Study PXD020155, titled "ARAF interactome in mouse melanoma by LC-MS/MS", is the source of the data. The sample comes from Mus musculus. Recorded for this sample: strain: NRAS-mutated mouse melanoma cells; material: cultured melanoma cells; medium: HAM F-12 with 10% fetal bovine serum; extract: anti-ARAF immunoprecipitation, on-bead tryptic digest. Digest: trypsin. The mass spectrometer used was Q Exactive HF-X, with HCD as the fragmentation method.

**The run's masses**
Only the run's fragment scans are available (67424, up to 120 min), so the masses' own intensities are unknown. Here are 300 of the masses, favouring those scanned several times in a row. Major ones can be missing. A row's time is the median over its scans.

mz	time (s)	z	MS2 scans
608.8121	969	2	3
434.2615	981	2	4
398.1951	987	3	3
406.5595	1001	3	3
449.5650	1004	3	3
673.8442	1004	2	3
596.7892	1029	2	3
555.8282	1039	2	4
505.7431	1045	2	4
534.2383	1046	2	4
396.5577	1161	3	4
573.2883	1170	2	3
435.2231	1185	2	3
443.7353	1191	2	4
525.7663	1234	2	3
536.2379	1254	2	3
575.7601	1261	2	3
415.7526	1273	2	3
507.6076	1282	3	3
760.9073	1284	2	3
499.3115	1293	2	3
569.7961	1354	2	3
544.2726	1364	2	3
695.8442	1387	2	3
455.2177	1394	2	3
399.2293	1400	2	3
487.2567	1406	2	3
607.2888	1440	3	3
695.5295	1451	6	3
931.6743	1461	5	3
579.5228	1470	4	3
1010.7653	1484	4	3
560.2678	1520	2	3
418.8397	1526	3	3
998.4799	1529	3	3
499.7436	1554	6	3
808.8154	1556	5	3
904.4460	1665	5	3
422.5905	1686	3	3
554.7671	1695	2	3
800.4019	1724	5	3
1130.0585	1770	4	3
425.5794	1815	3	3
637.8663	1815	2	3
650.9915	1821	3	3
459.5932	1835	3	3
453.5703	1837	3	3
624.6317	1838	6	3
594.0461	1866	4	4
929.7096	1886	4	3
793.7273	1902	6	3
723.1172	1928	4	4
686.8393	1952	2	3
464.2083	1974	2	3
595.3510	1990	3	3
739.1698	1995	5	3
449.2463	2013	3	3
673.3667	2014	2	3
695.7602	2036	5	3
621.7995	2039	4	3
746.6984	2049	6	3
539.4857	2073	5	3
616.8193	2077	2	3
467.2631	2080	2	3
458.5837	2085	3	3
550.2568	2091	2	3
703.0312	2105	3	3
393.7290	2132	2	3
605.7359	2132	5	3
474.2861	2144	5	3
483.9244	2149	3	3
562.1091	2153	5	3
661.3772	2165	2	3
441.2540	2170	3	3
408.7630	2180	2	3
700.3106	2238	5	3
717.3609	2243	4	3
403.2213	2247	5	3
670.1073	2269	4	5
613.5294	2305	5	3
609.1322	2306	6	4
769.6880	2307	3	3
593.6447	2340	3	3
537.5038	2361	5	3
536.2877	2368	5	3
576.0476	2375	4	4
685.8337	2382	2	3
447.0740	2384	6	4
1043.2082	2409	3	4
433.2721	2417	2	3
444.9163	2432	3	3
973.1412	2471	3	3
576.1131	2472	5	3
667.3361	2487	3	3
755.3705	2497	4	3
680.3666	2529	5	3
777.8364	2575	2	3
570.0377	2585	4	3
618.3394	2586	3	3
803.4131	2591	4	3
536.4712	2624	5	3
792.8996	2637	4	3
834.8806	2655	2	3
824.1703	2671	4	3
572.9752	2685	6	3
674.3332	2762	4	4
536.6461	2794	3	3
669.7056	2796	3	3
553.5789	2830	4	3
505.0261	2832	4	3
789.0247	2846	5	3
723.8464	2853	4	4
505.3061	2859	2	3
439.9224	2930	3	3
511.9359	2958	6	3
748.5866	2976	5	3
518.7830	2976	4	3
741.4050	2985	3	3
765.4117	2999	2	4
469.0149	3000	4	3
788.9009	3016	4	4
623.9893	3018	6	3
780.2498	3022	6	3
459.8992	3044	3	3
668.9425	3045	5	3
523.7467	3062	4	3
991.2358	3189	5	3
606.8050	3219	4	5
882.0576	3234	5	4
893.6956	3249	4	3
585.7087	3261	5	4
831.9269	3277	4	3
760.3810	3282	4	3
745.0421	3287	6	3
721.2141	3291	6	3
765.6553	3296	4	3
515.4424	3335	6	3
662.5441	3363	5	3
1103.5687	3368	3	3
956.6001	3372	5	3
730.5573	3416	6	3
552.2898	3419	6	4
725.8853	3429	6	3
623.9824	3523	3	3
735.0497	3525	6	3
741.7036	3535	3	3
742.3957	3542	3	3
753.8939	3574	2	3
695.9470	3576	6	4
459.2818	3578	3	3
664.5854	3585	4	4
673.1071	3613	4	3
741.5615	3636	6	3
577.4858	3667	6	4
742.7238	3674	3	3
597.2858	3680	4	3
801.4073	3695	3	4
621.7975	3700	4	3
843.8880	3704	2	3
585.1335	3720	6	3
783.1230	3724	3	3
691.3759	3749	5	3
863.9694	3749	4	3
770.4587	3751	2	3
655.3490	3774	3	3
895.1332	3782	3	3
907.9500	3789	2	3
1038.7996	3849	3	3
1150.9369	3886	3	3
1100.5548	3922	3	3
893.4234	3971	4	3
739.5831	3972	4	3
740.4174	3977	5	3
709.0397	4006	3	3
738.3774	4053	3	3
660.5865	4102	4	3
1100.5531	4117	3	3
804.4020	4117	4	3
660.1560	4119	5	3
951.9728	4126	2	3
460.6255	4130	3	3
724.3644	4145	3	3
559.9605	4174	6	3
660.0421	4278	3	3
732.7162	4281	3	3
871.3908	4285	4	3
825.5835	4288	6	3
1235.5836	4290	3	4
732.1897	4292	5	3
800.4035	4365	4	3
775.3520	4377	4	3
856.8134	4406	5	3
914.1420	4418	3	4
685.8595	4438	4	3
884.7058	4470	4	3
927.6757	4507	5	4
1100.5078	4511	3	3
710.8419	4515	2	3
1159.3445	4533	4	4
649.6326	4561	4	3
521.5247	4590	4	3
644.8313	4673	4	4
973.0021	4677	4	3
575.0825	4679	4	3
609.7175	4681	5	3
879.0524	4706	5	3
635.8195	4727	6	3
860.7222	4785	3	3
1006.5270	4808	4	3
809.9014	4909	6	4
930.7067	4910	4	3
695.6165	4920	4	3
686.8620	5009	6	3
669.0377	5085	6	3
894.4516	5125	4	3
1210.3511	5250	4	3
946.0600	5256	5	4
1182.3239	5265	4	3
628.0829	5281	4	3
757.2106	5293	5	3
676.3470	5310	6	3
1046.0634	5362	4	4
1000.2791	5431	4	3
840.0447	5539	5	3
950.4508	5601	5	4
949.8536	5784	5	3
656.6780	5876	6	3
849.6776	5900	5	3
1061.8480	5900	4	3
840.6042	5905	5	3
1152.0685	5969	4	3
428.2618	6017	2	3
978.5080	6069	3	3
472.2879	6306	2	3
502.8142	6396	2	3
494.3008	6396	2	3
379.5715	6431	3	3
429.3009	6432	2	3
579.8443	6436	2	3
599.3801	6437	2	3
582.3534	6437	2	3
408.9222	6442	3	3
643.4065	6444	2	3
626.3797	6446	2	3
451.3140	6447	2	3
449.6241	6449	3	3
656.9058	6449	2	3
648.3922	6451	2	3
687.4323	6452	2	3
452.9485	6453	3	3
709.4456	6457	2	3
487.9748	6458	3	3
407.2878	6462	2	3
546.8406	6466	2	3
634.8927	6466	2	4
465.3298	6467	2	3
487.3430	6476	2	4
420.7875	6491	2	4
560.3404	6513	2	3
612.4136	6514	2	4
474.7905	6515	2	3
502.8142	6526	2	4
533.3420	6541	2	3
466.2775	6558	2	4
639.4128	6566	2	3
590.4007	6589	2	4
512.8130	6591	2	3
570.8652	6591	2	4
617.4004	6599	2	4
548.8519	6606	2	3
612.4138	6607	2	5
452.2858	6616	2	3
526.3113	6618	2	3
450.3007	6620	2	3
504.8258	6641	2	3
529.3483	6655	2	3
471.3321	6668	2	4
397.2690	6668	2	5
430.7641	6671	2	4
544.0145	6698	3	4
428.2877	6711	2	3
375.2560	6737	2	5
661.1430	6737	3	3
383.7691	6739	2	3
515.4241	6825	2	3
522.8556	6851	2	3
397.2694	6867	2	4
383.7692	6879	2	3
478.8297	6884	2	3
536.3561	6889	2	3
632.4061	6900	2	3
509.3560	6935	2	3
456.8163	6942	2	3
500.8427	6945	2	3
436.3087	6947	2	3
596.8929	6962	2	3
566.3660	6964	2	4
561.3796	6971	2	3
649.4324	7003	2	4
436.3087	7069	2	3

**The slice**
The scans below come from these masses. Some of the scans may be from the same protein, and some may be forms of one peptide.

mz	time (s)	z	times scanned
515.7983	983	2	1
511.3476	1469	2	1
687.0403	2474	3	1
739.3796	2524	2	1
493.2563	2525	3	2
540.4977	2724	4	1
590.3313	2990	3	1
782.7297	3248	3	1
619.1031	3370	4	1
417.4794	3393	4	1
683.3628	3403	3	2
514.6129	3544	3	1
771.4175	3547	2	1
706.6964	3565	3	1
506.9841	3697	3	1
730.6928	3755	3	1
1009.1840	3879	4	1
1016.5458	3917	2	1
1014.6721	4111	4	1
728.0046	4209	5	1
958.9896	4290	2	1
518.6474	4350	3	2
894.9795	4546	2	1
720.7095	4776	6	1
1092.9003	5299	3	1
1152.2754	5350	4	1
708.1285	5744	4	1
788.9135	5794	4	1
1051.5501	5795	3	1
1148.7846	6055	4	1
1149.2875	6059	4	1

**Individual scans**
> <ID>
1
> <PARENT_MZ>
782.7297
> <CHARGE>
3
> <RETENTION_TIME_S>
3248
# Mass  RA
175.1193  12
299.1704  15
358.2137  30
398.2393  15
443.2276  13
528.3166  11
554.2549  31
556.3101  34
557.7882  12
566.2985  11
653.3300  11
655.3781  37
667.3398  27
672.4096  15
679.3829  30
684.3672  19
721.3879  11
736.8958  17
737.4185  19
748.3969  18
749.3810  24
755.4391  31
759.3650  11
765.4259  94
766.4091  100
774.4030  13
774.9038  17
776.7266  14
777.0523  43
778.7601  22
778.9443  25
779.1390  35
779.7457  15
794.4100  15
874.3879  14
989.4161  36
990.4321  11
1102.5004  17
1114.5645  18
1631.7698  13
Candidates, best first:
1. RAVETSDDDLIPFGDRPTVSR [90%]
From: Roquin-1 (Rc3h1, Q4VGL6)
Fragment annotation:
ion	m/z
y1	175.1193
y6^2	358.2137
y10^2	566.2985
y12^2	679.3829
y13^2	736.8958
y14^2	794.4100
b7	759.3650
b8	874.3879
b9	989.4161
b10	1102.5004
y10-17	1114.5645
y10-17^2	557.7882
p-18^3	776.7266
p-17^3	777.0523

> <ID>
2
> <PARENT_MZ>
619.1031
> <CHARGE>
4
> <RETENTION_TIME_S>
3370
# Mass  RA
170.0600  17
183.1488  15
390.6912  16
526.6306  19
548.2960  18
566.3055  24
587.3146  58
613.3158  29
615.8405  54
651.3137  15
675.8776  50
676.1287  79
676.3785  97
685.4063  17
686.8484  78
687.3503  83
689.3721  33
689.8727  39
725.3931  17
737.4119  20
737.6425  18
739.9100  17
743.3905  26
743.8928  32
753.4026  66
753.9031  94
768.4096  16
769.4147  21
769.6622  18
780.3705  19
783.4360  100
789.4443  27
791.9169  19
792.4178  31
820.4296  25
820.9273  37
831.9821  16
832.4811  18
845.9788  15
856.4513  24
Candidates, best first:
1. SRRLEGLKPLSPENLPVPEVSR [60%]
From: Coiled-coil domain-containing protein 86 (Ccdc86, Q9JJ89), if the peptide is right
Fragment annotation:
ion	m/z
y5	587.3146
y7	783.4360
b14^2	789.4443
b14^3	526.6306
b15^2	845.9788

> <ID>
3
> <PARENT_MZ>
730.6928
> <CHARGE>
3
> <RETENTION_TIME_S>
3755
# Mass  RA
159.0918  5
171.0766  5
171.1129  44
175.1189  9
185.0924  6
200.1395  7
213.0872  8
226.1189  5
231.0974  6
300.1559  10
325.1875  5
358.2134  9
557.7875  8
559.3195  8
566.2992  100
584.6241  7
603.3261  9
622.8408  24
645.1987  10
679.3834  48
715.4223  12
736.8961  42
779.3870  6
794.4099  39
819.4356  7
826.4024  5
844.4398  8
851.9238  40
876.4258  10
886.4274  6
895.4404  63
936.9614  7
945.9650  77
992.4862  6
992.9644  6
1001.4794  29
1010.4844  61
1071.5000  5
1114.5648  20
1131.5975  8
Against scan 1, this peptide measures about 156.11 Da lighter. Recurring here: that scan's y1, y6^2, y10^2, y12^2, y13^2 and y14^2.
Candidates, best first:
1. AVETSDDDLIPFGDRPTVSR [99%]
From: Roquin-1 (Rc3h1, Q4VGL6)
Fragment annotation:
ion	m/z
y1	175.1189
y5	559.3195
y6	715.4223
y6^2	358.2134
y10	1131.5975
y10^2	566.2992
y11^2	622.8408
y12^2	679.3834
y13^2	736.8961
y14^2	794.4099
y15^2	851.9238
y16^2	895.4404
y17^2	945.9650
y18^2	1010.4844
b2	171.1129
b3	300.1559
y10-17	1114.5648
y10-17^2	557.7875
y16-18^2	886.4274
y17-18^2	936.9614
y18-18^2	1001.4794
ET-18 internal	213.0872
ET internal	231.0974

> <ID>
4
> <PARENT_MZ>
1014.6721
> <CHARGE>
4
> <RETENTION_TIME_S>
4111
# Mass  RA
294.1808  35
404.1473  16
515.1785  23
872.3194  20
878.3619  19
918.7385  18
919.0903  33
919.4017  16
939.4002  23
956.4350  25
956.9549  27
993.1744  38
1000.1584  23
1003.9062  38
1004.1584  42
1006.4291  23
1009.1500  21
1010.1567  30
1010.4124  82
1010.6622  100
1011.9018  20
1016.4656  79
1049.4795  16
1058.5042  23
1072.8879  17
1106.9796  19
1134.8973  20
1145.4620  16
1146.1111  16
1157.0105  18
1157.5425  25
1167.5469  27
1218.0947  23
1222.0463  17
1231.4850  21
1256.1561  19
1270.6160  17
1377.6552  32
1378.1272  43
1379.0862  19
Candidates, best first: unknown

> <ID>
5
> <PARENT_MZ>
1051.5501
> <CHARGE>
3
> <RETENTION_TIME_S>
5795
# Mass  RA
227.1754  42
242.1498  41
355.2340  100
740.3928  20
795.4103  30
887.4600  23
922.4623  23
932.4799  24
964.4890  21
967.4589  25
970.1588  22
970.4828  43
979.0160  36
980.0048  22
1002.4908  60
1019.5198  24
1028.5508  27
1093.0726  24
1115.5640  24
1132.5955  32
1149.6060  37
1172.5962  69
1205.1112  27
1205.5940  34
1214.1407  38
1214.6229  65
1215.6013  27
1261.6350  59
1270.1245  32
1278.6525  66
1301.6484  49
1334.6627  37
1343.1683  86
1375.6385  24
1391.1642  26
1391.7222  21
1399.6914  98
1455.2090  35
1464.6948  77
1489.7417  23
Candidates, best first:
1. LLQLEEENQVLELLIHRDGDFQELMK [90%]
From: Mediator of RNA polymerase II transcription subunit 4 (Med4, Q9CQA5)
Fragment annotation:
ion	m/z
y6	795.4103
y8	967.4589
y11	1375.6385
y15^2	922.4623
y16^2	979.0160
y17^2	1028.5508
y19^2	1149.6060
y20^2	1214.1407
y21^2	1278.6525
y22^2	1343.1683
y23^2	1399.6914
b2	227.1754
b3	355.2340
y20-18^2	1205.1112
y20-17^2	1205.5940
y21-17^2	1270.1245
y22-17^2	1334.6627
y24-17^2	1455.2090
LQ internal	242.1498

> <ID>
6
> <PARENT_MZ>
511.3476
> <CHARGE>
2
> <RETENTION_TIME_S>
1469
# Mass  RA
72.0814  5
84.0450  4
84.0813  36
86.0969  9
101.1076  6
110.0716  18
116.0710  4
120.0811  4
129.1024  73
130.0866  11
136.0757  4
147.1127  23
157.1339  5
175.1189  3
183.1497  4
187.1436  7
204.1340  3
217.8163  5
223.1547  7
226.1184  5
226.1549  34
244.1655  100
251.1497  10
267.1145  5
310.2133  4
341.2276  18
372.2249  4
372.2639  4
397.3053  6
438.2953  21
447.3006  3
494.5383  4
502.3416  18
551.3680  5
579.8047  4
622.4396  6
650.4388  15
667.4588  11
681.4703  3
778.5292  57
Candidates, best first: no peptide assigned

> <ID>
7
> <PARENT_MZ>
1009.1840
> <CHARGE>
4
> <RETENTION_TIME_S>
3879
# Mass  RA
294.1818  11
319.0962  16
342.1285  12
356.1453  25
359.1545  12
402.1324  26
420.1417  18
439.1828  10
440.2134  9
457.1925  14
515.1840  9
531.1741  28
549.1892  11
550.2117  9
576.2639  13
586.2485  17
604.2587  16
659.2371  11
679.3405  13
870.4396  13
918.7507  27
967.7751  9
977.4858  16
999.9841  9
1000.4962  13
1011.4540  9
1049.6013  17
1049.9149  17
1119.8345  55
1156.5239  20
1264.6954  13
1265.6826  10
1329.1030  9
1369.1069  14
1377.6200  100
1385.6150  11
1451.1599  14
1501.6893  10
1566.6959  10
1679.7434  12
Candidates, best first:
1. (ac)-M(ox)ETEQPEETFPNTETNGEFGKRPAEDMEEEQAFK [90%]
From: Heterogeneous nuclear ribonucleoprotein K (Hnrnpk, P61979)
Fragment annotation:
ion	m/z
y2	294.1818
y8	1011.4540
y23^2	1329.1030
y24^2	1377.6200
y24^3	918.7507
y25^2	1451.1599
y25^3	967.7751
y26^2	1501.6893
y29^3	1119.8345
b2	319.0962
b3	420.1417
b4	549.1892
y24-17^2	1369.1069
b3-64	356.1453
b3-18	402.1324
b4-18	531.1741
b5-18	659.2371
TEQ internal	359.1545
PEET internal	457.1925
PEETF internal	604.2587

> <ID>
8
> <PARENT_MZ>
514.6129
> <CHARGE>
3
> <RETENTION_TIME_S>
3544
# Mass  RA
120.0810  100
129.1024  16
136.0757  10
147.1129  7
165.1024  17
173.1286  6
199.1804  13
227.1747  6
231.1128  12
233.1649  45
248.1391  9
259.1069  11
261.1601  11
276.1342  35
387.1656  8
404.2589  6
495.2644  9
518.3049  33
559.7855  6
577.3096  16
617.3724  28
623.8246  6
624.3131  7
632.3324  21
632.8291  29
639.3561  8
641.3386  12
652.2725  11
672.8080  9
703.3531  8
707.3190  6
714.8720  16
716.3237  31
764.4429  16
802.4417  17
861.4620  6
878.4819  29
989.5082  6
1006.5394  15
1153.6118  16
Candidates, best first:
1. IFQFQNFVNTRK [99%]
From: Pre-rRNA-processing protein TSR1 homolog (Tsr1, Q5SWD9)
Fragment annotation:
ion	m/z
y1	147.1129
y3	404.2589
y4	518.3049
y5	617.3724
y6	764.4429
y7	878.4819
y8	1006.5394
y9	1153.6118
y9^2	577.3096
y10^2	641.3386
y11^2	714.8720
b2	261.1601
y1-18	129.1024
y7-17	861.4620
y8-17	989.5082
y8-17^2	495.2644
y10-18^2	632.3324
y10-17^2	632.8291
a2	233.1649
FQ-28 internal	248.1391
FQ internal	276.1342
immonium F	120.0810

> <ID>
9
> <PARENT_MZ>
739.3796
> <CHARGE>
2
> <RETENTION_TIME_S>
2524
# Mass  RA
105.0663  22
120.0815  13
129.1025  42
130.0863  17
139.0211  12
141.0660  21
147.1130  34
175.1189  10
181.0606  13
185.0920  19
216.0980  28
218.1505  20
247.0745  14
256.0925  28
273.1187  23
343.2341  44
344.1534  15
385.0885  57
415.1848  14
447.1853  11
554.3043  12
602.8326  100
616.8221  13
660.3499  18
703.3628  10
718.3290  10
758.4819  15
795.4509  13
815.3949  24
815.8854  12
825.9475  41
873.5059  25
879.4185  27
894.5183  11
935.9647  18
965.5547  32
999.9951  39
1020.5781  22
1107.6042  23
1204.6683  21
Candidates, best first:
1. GTDPSFDSSLKPVK [99%]
From: Roquin-1 (Rc3h1, Q4VGL6)
Fragment annotation:
ion	m/z
y1	147.1130
y3	343.2341
y7	758.4819
y8	873.5059
y9	1020.5781
y10	1107.6042
y10^2	554.3043
y11	1204.6683
y11^2	602.8326
y12^2	660.3499
y1-18	129.1025
y1-17	130.0863
b2-18	141.0660
b3-18	256.0925
PS internal	185.0920
DPSF internal	447.1853
immonium F	120.0815
Probable second peptide in the scan: VDEAVAVLQAHQAK, 2+, precursor 739.90. Ions: y2 218.1505, b4 415.1848, y7 795.4509, y8 894.5183, y9 965.5547

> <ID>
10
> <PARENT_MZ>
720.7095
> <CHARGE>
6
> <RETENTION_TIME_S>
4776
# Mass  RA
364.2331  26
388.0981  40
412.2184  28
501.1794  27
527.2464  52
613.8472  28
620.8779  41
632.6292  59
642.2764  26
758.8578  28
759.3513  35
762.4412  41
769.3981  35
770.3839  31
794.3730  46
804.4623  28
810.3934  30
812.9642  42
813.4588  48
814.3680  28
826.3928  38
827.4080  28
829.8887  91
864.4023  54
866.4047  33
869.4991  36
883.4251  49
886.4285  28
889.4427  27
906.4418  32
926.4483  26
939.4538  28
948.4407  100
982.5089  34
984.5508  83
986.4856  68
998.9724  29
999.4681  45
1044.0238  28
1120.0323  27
Candidates, best first: no reliable match

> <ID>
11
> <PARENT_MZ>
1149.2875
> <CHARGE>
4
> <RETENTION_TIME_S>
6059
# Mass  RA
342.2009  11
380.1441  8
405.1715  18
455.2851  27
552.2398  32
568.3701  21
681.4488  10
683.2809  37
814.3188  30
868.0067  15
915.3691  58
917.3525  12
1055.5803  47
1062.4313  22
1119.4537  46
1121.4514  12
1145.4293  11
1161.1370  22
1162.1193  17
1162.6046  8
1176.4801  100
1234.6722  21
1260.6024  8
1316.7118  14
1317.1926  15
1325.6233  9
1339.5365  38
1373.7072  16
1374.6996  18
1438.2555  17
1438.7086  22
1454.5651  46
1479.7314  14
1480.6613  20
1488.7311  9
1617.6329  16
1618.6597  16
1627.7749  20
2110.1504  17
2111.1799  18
Candidates, best first:
1. IILDLISESPIKGRAQPYDPNFYDETYDYGGFTMMFDDR picked at isotope +1 [98%]
From: Heterogeneous nuclear ribonucleoprotein K (Hnrnpk, P61979)
Fragment annotation:
ion	m/z
y3	405.1715
y4	552.2398
y5	683.2809
y6	814.3188
y7	915.3691
y8	1062.4313
y9	1119.4537
y10	1176.4801
y11	1339.5365
y12	1454.5651
y13	1617.6329
b4	455.2851
b5	568.3701
b6	681.4488
b16^2	868.0067
b19	2110.1504
b19^2	1055.5803
b21^2	1161.1370
b22^2	1234.6722
b24^2	1373.7072
b26^2	1488.7311
b28^2	1627.7749
b33^3	1260.6024
b26-18^2	1479.7314
ILD internal	342.2009
TYD internal	380.1441

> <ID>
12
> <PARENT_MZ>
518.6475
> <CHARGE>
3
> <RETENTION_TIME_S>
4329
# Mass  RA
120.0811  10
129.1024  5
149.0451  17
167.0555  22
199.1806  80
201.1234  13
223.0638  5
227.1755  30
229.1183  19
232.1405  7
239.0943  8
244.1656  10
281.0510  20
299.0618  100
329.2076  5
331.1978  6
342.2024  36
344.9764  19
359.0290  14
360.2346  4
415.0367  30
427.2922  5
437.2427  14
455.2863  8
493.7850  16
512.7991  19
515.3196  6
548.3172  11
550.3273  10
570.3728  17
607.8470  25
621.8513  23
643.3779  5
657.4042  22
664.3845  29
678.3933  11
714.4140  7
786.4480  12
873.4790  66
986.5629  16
Candidates, best first:
1. IILDLISESPIKGR [99%]
From: Heterogeneous nuclear ribonucleoprotein K (Hnrnpk, P61979)
Fragment annotation:
ion	m/z
y2	232.1405
y3	360.2346
y5	570.3728
y6	657.4042
y6^2	329.2076
y7	786.4480
y8	873.4790
y8^2	437.2427
y9	986.5629
y9^2	493.7850
y10^2	550.3273
y11^2	607.8470
y12^2	664.3845
b2	227.1755
b4	455.2863
a2	199.1806
a4	427.2922
IS internal	201.1234
LD internal	229.1183
ILD internal	342.2024
Probable second peptide in the scan: ILRRQELDAFLAQALSPK, 4+, precursor 518.05. Ions: y2 244.1656, y3 331.1978, y5 515.3196, y6 643.3779, y7 714.4140

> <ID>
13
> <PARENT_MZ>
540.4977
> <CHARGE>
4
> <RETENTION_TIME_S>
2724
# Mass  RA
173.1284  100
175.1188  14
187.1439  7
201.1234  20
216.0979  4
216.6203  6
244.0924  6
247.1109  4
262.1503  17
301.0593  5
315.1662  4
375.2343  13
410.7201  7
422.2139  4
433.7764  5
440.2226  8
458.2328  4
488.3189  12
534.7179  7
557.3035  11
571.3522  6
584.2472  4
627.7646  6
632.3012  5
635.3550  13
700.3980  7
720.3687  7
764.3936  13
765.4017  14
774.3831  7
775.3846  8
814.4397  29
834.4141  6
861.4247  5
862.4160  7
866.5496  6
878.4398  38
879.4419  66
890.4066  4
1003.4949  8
Candidates, best first:
1. ALRTDYNASVSVPDSSGPER, carrying a calcium ion in place of two protons (+37.947 Da) at an undetermined site [40%]
From: Heterogeneous nuclear ribonucleoprotein K (Hnrnpk, P61979), if the peptide is right
Fragment annotation:
ion	m/z
y1	175.1188
y4	458.2328
y6	632.3012
y10^2	534.7179
y11^2	584.2472
y12^2	627.7646
b5	557.3035
b6	720.3687
b7	834.4141
y4-18	440.2226

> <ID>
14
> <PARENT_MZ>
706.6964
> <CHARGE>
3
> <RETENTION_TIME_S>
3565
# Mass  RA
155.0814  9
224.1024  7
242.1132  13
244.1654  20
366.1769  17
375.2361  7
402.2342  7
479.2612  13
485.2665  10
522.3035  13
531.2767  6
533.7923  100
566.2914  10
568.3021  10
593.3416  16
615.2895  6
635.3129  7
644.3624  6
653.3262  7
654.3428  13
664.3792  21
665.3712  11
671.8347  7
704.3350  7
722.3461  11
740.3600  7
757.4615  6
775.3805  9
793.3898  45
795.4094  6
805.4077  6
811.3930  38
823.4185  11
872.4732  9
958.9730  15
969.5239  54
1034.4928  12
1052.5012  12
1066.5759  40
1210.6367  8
Candidates, best first:
1. LDHLSSSAPGSPPDLLESAPK [99%]
From: Roquin-1 (Rc3h1, Q4VGL6)
Fragment annotation:
ion	m/z
y2	244.1654
y4	402.2342
y5	531.2767
y6	644.3624
y8	872.4732
y9	969.5239
y9^2	485.2665
y10	1066.5759
y10^2	533.7923
y12	1210.6367
y13^2	654.3428
b3	366.1769
b4	479.2612
b5	566.2914
b6	653.3262
b7	740.3600
b8	811.3930
b11	1052.5012
y11-18^2	568.3021
b6-18	635.3129
b7-18	722.3461
b8-18	793.3898
b11-18	1034.4928
PG internal	155.0814
PGS-18 internal	224.1024
PGS internal	242.1132
Probable second peptide in the scan: KEKPELAEPSHLNGPSSDLEAAFLSR, 4+, precursor 706.36. Ions: y3 375.2361, y4 522.3035, y5 593.3416, y6 664.3792

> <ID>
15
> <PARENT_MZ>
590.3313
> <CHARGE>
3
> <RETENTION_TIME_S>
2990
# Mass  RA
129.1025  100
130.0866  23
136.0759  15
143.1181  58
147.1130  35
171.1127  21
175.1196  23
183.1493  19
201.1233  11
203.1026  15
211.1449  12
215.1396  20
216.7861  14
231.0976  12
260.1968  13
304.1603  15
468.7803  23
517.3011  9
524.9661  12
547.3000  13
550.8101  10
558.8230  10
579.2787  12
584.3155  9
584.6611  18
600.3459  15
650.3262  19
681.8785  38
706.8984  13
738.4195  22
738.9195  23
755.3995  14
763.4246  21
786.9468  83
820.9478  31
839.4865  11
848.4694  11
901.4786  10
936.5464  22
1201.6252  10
Candidates, best first:
1. KDLEEAEGRLASPLLK [90%]
From: Delta-1-pyrroline-5-carboxylate synthase (Aldh18a1, Q9Z110)
Fragment annotation:
ion	m/z
y1	147.1130
y2	260.1968
y15^2	820.9478
b12^2	650.3262
b14^2	755.3995
y1-18	129.1025
y1-17	130.0866
p-17^3	584.6611

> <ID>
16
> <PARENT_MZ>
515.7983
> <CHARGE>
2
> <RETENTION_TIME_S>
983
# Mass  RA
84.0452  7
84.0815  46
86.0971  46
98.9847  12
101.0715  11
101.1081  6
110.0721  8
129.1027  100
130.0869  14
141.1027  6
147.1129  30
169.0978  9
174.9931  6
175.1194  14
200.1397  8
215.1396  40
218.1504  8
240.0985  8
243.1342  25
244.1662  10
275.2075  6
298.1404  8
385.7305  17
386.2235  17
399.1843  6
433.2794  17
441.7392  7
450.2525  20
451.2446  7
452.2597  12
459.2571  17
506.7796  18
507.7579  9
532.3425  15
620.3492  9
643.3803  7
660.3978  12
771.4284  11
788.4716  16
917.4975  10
Candidates, best first:
1. IEQQVSKAK [99%]
From: Sphingosine-1-phosphate lyase 1 (Sgpl1, Q8R0X7)
Fragment annotation:
ion	m/z
y1	147.1129
y2	218.1504
y4	433.2794
y5	532.3425
y6	660.3978
y7	788.4716
y8	917.4975
y8^2	459.2571
b2	243.1342
y1-18	129.1027
y1-17	130.0869
y2-18	200.1397
y6-17	643.3803
y7-17	771.4284
y7-18^2	385.7305
y7-17^2	386.2235
y8-18^2	450.2525
a2	215.1396
immonium E-18	84.0452
immonium K-17	84.0815
immonium L/I	86.0971
immonium Q	101.0715
immonium K	101.1081

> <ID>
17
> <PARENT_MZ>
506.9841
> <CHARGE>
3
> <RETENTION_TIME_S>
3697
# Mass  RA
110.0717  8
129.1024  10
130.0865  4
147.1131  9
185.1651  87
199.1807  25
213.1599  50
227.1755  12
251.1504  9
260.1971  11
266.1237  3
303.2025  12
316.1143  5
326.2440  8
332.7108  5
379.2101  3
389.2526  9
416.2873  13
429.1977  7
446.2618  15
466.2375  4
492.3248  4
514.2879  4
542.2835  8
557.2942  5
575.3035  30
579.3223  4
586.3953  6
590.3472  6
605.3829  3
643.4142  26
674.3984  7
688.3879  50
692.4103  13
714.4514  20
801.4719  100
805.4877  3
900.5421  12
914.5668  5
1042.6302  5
Candidates, best first:
1. LLIHQSLAGGIIGVK [99%]
From: Heterogeneous nuclear ribonucleoprotein K (Hnrnpk, P61979)
Fragment annotation:
ion	m/z
y1	147.1131
y3	303.2025
y4	416.2873
y6	586.3953
y7	643.4142
y8	714.4514
y10	914.5668
y11	1042.6302
y12^2	590.3472
b2	227.1755
b5	605.3829
b6	692.4103
b7	805.4877
y1-18	129.1024
y1-17	130.0865
b6-18	674.3984
a2	199.1807
IHQ internal	379.2101
immonium H	110.0717

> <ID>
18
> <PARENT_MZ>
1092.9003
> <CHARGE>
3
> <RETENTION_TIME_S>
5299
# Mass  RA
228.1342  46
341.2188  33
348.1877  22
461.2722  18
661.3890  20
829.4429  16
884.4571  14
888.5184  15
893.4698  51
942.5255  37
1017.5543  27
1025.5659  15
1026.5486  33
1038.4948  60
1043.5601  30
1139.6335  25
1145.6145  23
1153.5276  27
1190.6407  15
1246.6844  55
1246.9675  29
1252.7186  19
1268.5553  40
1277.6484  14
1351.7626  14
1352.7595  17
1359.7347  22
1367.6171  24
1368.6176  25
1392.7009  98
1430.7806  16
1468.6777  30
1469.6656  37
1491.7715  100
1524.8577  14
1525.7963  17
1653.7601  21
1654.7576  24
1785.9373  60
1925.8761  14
Candidates, best first:
1. IRTEDLTLTFSDVPNGSALTQENLSLLSNK [99%]
From: Roquin-1 (Rc3h1, Q4VGL6)
Fragment annotation:
ion	m/z
y3	348.1877
y4	461.2722
y6	661.3890
y8	888.5184
y9	1017.5543
y10	1145.6145
y12	1359.7347
y13	1430.7806
y17	1785.9373
y17^2	893.4698
b7	829.4429
b8	942.5255
b9	1043.5601
b10	1190.6407
b12	1392.7009
b13	1491.7715
y17-18^2	884.4571
b9-18	1025.5659
b9-17	1026.5486
NL internal	228.1342

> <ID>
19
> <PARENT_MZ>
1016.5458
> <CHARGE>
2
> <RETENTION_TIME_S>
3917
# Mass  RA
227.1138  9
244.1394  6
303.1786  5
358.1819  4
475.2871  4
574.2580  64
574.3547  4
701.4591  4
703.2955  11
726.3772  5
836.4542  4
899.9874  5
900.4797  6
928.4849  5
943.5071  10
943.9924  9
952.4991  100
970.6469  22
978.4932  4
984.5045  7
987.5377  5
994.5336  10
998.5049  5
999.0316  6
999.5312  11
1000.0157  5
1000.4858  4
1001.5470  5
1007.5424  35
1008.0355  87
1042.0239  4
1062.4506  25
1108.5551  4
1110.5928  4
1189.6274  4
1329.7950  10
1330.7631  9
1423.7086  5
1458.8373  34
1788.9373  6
Candidates, best first:
1. SRNTDEMVELRILLQSK [99%]
From: Heterogeneous nuclear ribonucleoprotein K (Hnrnpk, P61979)
Fragment annotation:
ion	m/z
y4	475.2871
y6	701.4591
y8	970.6469
y11	1329.7950
y12	1458.8373
y15	1788.9373
b2	244.1394
b3	358.1819
b5	574.2580
b6	703.2955
b9	1062.4506
b15^2	899.9874
b16^2	943.5071
b2-17	227.1138
p-18^2	1007.5424
p-17^2	1008.0355

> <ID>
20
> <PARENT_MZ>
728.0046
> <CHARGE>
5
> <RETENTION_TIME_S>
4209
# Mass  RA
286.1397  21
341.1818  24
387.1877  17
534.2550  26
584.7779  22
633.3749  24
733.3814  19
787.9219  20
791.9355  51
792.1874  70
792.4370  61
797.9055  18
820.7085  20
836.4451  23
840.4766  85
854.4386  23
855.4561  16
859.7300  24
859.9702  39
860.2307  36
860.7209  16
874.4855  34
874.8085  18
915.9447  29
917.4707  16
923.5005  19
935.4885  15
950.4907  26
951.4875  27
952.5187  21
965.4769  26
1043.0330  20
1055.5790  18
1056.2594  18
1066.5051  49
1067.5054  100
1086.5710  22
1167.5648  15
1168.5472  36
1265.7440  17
Candidates, best first:
1. SISALPVNPHPVPPRGPTDLPPMPVTKPIQMVPR [60%]
From: Roquin-1 (Rc3h1, Q4VGL6), if the peptide is right
Fragment annotation:
ion	m/z
y7	840.4766
y11	1265.7440
y11^2	633.3749
y29^3	1055.5790
b4-18	341.1818

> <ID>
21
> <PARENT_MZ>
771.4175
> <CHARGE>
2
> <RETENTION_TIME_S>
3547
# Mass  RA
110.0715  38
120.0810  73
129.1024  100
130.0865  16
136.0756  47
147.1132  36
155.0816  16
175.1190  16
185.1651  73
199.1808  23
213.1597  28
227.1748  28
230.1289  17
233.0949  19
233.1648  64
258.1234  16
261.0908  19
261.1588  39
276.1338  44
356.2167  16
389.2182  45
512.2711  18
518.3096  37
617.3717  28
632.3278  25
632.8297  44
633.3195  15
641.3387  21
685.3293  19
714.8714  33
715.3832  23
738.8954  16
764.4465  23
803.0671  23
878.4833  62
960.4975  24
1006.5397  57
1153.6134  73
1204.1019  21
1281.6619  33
The same neutral mass as scan 8, at another charge and at about the same time. The peaks in common include scan 8's y4, y5, y6, y7, y8, y9, y10^2 and y11^2.
Candidates, best first:
1. IFQFQNFVNTRK [99%]
From: Pre-rRNA-processing protein TSR1 homolog (Tsr1, Q5SWD9)
Fragment annotation:
ion	m/z
y1	147.1132
y4	518.3096
y5	617.3717
y6	764.4465
y7	878.4833
y8	1006.5397
y9	1153.6134
y10	1281.6619
y10^2	641.3387
y11^2	714.8714
b2	261.1588
b3	389.2182
y1-18	129.1024
y1-17	130.0865
y10-18^2	632.3278
y10-17^2	632.8297
a2	233.1648
FQ internal	276.1338
immonium F	120.0810

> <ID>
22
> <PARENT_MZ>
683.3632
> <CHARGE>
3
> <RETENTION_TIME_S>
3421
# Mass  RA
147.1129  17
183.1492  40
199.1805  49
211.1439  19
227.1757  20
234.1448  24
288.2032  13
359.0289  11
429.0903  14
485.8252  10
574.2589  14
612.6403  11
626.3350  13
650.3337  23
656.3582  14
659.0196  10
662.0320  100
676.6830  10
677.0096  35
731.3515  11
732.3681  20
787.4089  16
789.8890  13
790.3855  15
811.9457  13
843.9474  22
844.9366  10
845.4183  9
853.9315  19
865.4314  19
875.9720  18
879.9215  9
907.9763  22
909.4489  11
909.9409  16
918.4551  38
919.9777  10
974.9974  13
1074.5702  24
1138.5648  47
Candidates, best first:
1. SRNTDEM(ox)VELRILLQSK [90%]
From: Heterogeneous nuclear ribonucleoprotein K (Hnrnpk, P61979)
Fragment annotation:
ion	m/z
y1	147.1129
y2	234.1448
y8^2	485.8252
b5	574.2589
b13^2	787.4089
b14^2	843.9474
b15^2	907.9763
p-64^3	662.0320

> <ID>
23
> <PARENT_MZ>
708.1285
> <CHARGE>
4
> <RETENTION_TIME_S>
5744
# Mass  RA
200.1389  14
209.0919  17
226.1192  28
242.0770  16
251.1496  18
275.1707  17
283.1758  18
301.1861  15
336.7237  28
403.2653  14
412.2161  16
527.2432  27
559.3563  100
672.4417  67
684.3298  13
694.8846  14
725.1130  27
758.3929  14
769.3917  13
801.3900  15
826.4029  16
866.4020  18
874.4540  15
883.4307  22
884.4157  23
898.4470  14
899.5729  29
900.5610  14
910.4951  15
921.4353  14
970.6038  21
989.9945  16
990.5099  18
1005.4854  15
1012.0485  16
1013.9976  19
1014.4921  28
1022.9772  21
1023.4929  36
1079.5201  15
Candidates, best first:
1. GSDFDC(diox)ELRLLIHQSLAGGIIGVKGAK [30%]
From: Heterogeneous nuclear ribonucleoprotein K (Hnrnpk, P61979), if the peptide is right
Fragment annotation:
ion	m/z
y3	275.1707
y4	403.2653
y6	559.3563
y7	672.4417
y7^2	336.7237
y10	899.5729
y11	970.6038
y21^3	725.1130
b19^2	1022.9772
b20^2	1079.5201
y2-18	200.1389
b3-18	242.0770
b16-18^2	921.4353
b19-18^2	1013.9976
b19-17^2	1014.4921
IH internal	251.1496

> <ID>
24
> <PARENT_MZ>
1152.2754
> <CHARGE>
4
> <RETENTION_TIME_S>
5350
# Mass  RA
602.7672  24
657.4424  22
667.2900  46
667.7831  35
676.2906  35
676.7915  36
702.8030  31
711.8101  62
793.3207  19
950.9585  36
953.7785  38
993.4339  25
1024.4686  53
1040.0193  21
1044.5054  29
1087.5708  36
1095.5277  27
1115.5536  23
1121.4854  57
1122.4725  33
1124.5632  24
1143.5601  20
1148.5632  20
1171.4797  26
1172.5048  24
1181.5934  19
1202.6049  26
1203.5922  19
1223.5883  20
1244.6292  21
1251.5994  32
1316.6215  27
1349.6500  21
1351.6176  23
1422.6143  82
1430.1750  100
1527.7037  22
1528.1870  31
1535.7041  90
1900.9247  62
Candidates, best first:
1. ADPDHQESLQTEAIPDPMEGEQTWPTEEELDEADDLLKQR [90%]
From: Pre-rRNA-processing protein TSR1 homolog (Tsr1, Q5SWD9)
Fragment annotation:
ion	m/z
y5	657.4424
y9	1087.5708
y10	1202.6049
y16	1900.9247
y16^2	950.9585
y21^2	1251.5994
y24^2	1430.1750
y24^3	953.7785
y26^3	1024.4686
b7	793.3207
b9	993.4339
b10	1121.4854
b12^2	676.2906
b13	1422.6143
b13^2	711.8101
b14	1535.7041
y26-17^2	1527.7037
b11-18^2	602.7672
b12-18^2	667.2900
b12-17^2	667.7831
b13-18^2	702.8030
b12^2 13C	676.7915

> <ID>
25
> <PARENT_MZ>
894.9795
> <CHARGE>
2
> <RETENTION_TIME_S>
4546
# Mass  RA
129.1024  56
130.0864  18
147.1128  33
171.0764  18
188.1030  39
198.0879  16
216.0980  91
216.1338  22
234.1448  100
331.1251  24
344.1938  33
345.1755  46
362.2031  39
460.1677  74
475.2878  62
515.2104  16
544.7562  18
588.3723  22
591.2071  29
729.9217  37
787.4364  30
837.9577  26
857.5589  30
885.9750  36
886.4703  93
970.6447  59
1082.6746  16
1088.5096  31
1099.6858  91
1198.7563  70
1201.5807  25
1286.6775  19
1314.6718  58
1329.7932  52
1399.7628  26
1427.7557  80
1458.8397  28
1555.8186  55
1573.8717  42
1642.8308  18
Compared with scan 19, this peptide measures about 243.13 Da lighter. The peaks in common include scan 19's y4, y8, y11 and y12. Shifted by that mass: scan 19's b5 to 331.1251 (b3 here), b6 to 460.1677 (b4 here).
Candidates, best first:
1. NTDEMVELRILLQSK [99%]
From: Heterogeneous nuclear ribonucleoprotein K (Hnrnpk, P61979)
Fragment annotation:
ion	m/z
y1	147.1128
y2	234.1448
y3	362.2031
y4	475.2878
y5	588.3723
y7	857.5589
y8	970.6447
y9	1099.6858
y10	1198.7563
y11	1329.7932
y12	1458.8397
y12^2	729.9217
y13	1573.8717
y13^2	787.4364
y14^2	837.9577
b2	216.0980
b3	331.1251
b4	460.1677
b5	591.2071
b9	1088.5096
b9^2	544.7562
b10	1201.5807
b11	1314.6718
b12	1427.7557
b13	1555.8186
y1-18	129.1024
y1-17	130.0864
y2-18	216.1338
y3-18	344.1938
y3-17	345.1755
b2-18	198.0879
a2	188.1030
a11	1286.6775
a12	1399.7628
p-18^2	885.9750
p-17^2	886.4703

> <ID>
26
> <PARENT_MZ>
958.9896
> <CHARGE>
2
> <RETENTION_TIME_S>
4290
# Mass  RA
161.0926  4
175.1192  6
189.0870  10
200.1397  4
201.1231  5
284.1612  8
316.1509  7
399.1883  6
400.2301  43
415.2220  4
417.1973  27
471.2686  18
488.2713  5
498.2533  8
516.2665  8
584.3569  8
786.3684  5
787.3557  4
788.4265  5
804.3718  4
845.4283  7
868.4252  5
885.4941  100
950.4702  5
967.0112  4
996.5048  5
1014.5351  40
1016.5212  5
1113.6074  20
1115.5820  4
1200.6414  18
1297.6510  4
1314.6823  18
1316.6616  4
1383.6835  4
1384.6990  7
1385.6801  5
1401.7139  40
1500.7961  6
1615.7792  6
Candidates, best first:
1. TSLDVSNSVEPGFLAPGAR [99%]
From: Neuron navigator 1 (Nav1, A0A589P973)
Fragment annotation:
ion	m/z
y1	175.1192
y4	400.2301
y5	471.2686
y6	584.3569
y9	885.4941
y10	1014.5351
y11	1113.6074
y12	1200.6414
y13	1314.6823
y14	1401.7139
y15	1500.7961
b2	189.0870
b4	417.1973
b5	516.2665
b8	804.3718
y13-17	1297.6510
y14-17	1384.6990
b3-18	284.1612
b4-18	399.1883
b5-18	498.2533
b8-18	786.3684
b8-17	787.3557
a2	161.0926
a5	488.2713
p-17^2	950.4702
SL internal	201.1231
SLD internal	316.1509
SLDV internal	415.2220

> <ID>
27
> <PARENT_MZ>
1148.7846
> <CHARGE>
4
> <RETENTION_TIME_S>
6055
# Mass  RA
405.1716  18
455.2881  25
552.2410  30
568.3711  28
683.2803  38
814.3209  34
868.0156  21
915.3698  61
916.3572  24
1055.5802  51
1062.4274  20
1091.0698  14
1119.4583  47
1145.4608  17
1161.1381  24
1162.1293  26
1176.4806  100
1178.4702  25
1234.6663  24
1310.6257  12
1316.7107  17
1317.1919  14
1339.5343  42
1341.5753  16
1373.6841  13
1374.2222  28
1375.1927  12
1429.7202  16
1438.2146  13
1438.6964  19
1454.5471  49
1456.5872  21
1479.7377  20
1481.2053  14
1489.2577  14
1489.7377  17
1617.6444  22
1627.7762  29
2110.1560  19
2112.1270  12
Candidates, best first: unidentified

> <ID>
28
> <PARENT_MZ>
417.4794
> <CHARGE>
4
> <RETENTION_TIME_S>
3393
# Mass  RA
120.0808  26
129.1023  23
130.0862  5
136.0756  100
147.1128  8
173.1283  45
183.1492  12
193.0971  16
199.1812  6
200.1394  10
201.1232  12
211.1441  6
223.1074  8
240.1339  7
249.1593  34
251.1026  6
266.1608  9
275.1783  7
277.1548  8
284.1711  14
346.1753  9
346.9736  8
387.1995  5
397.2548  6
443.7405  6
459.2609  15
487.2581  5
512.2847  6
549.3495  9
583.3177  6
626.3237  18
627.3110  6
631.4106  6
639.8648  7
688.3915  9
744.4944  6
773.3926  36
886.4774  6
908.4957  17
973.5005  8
Candidates, best first:
1. AGYPLEKPFDFRVK [90%]
From: Sphingosine-1-phosphate lyase 1 (Sgpl1, Q8R0X7)
Fragment annotation:
ion	m/z
y1	147.1128
y4	549.3495
y4^2	275.1783
y7	908.4957
y9^2	583.3177
y10^2	639.8648
y11^2	688.3915
y11^3	459.2609
y1-18	129.1023
y1-17	130.0862
immonium F	120.0808
immonium Y	136.0756
Probable second peptide in the scan: LYSLFNDIHK, 3+, precursor 417.22. Ions: b2 277.1548, y2 284.1711, y3 397.2548, y4 512.2847, y5 626.3237, y6 773.3926, y7 886.4774

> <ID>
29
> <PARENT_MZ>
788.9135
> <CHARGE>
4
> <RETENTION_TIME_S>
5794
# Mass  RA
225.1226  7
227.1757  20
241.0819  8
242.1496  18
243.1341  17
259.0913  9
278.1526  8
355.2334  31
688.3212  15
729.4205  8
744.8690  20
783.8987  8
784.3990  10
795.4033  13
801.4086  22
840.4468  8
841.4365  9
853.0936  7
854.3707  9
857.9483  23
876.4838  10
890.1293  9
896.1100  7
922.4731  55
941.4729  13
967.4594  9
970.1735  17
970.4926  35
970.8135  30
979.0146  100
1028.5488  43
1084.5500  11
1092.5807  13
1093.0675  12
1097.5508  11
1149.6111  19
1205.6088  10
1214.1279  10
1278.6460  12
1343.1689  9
The same neutral mass as scan 5, at another charge and at about the same time. Shared peaks include scan 5's y8, y15^2, y16^2, y17^2, y19^2, y20^2, y21^2 and y22^2.
Candidates, best first:
1. LLQLEEENQVLELLIHRDGDFQELMK [99%]
From: Mediator of RNA polymerase II transcription subunit 4 (Med4, Q9CQA5)
Fragment annotation:
ion	m/z
y2	278.1526
y6	795.4033
y8	967.4594
y11^2	688.3212
y12^2	744.8690
y13^2	801.4086
y14^2	857.9483
y15^2	922.4731
y16^2	979.0146
y17^2	1028.5488
y18^2	1092.5807
y19^2	1149.6111
y20^2	1214.1279
y21^2	1278.6460
y22^2	1343.1689
b2	227.1757
b3	355.2334
b9	1097.5508
y16-17^2	970.4926
y20-17^2	1205.6088
p-18^4	784.3990
LE-18 internal	225.1226
EE-18 internal	241.0819
LQ internal	242.1496
LE internal	243.1341
EE internal	259.0913

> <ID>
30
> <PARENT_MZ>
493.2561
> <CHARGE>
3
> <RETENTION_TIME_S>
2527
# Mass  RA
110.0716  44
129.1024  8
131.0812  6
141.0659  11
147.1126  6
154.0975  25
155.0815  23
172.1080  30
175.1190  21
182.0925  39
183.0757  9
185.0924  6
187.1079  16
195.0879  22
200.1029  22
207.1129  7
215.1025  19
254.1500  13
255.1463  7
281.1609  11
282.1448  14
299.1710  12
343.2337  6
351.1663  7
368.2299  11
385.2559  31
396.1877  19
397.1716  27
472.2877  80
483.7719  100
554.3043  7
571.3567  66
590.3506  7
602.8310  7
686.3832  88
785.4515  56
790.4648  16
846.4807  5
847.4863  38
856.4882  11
The same neutral mass as scan 9, in a different charge state and at about the same time. The peaks in common include that scan's y1, y3, y10^2 and y11^2.
Candidates, best first:
1. GTDPSFDSSLKPVK [90%]
From: Roquin-1 (Rc3h1, Q4VGL6)
Fragment annotation:
ion	m/z
y1	147.1126
y3	343.2337
y10^2	554.3043
y11^2	602.8310
y1-18	129.1024
y8-17	856.4882
b2-18	141.0659
a2	131.0812

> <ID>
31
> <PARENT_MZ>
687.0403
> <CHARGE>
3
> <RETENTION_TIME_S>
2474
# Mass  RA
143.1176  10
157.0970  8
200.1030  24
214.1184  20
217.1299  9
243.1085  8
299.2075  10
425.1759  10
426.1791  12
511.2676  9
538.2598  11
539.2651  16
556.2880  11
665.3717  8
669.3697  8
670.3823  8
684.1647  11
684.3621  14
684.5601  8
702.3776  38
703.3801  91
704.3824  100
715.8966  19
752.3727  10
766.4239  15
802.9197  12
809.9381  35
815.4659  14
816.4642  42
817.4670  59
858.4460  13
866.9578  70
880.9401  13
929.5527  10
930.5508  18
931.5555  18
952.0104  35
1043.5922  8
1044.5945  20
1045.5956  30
Candidates, best first:
1. GVGLNSTTQSVLSRPMQRK [99%]
From: Roquin-1 (Rc3h1, Q4VGL6)
Fragment annotation:
ion	m/z
y6	815.4659
y11^2	665.3717
y12^2	715.8966
y13^2	766.4239
y14^2	809.9381
y15^2	866.9578
y17^2	952.0104
b2	157.0970
b3	214.1184

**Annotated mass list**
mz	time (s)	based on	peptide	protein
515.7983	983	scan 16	IEQQVSKAK	Sgpl1
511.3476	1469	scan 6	unknown	-
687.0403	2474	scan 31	GVGLNSTTQSVLSRPMQRK	Rc3h1
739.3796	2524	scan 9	GTDPSFDSSLKPVK	Rc3h1
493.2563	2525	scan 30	GTDPSFDSSLKPVK	Rc3h1
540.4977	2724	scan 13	ALRTDYNASVSVPDSSGPER and a calcium ion in place of two protons (+37.947 Da), position not fixed by the fragments (only a guess)	Hnrnpk, if the peptide is right
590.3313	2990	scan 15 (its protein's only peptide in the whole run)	KDLEEAEGRLASPLLK	Aldh18a1 (rests on one peptide)
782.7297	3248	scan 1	RAVETSDDDLIPFGDRPTVSR	Rc3h1
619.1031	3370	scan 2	SRRLEGLKPLSPENLPVPEVSR (uncertain)	Ccdc86, if the peptide is right
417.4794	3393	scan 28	AGYPLEKPFDFRVK	Sgpl1
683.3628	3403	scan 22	SRNTDEM(ox)VELRILLQSK	Hnrnpk
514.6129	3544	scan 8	IFQFQNFVNTRK	Tsr1
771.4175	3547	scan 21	IFQFQNFVNTRK	Tsr1
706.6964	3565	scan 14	LDHLSSSAPGSPPDLLESAPK	Rc3h1
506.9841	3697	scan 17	LLIHQSLAGGIIGVK	Hnrnpk
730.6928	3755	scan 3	AVETSDDDLIPFGDRPTVSR	Rc3h1
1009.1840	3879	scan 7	(ac)-M(ox)ETEQPEETFPNTETNGEFGKRPAEDMEEEQAFK	Hnrnpk
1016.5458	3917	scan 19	SRNTDEMVELRILLQSK	Hnrnpk
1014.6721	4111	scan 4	unknown	-
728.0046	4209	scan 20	SISALPVNPHPVPPRGPTDLPPMPVTKPIQMVPR (uncertain)	Rc3h1, if the peptide is right
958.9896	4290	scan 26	TSLDVSNSVEPGFLAPGAR	Nav1
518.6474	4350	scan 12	IILDLISESPIKGR	Hnrnpk
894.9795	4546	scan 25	NTDEMVELRILLQSK	Hnrnpk
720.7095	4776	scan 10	unknown	-
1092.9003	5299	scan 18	IRTEDLTLTFSDVPNGSALTQENLSLLSNK	Rc3h1
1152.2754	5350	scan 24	ADPDHQESLQTEAIPDPMEGEQTWPTEEELDEADDLLKQR	Tsr1
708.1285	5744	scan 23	GSDFDC(diox)ELRLLIHQSLAGGIIGVKGAK (only a guess)	Hnrnpk, if the peptide is right
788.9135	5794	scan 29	LLQLEEENQVLELLIHRDGDFQELMK	Med4
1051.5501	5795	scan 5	LLQLEEENQVLELLIHRDGDFQELMK	Med4
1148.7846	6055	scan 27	unknown	-
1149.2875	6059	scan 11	IILDLISESPIKGRAQPYDPNFYDETYDYGGFTMMFDDR picked at isotope +1	Hnrnpk

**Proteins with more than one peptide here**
- Scans 1, 3, 9, 14, 18, 30 and 31: 6 peptides of Roquin-1 (Rc3h1, Q4VGL6). These scans cover residues 118-136, 511-545, 856-876 and 1071-1100 of its 1130 residues. Scan 20 may belong here too.
- Scans 7, 11, 12, 17, 19, 22 and 25: 6 peptides of Heterogeneous nuclear ribonucleoprotein K (Hnrnpk, P61979). These scans cover residues 1-34, 36-52, 149-163 and 208-246 of its 463 residues. Scans 13 and 23 may belong here too.
- Scans 8, 21 and 24: 2 peptides of Pre-rRNA-processing protein TSR1 homolog (Tsr1, Q5SWD9). These scans cover residues 347-386 and 526-537 of its 803 residues.
- Scans 16 and 28: 2 peptides of Sphingosine-1-phosphate lyase 1 (Sgpl1, Q8R0X7). These scans cover residues 88-96 and 329-342 of its 568 residues.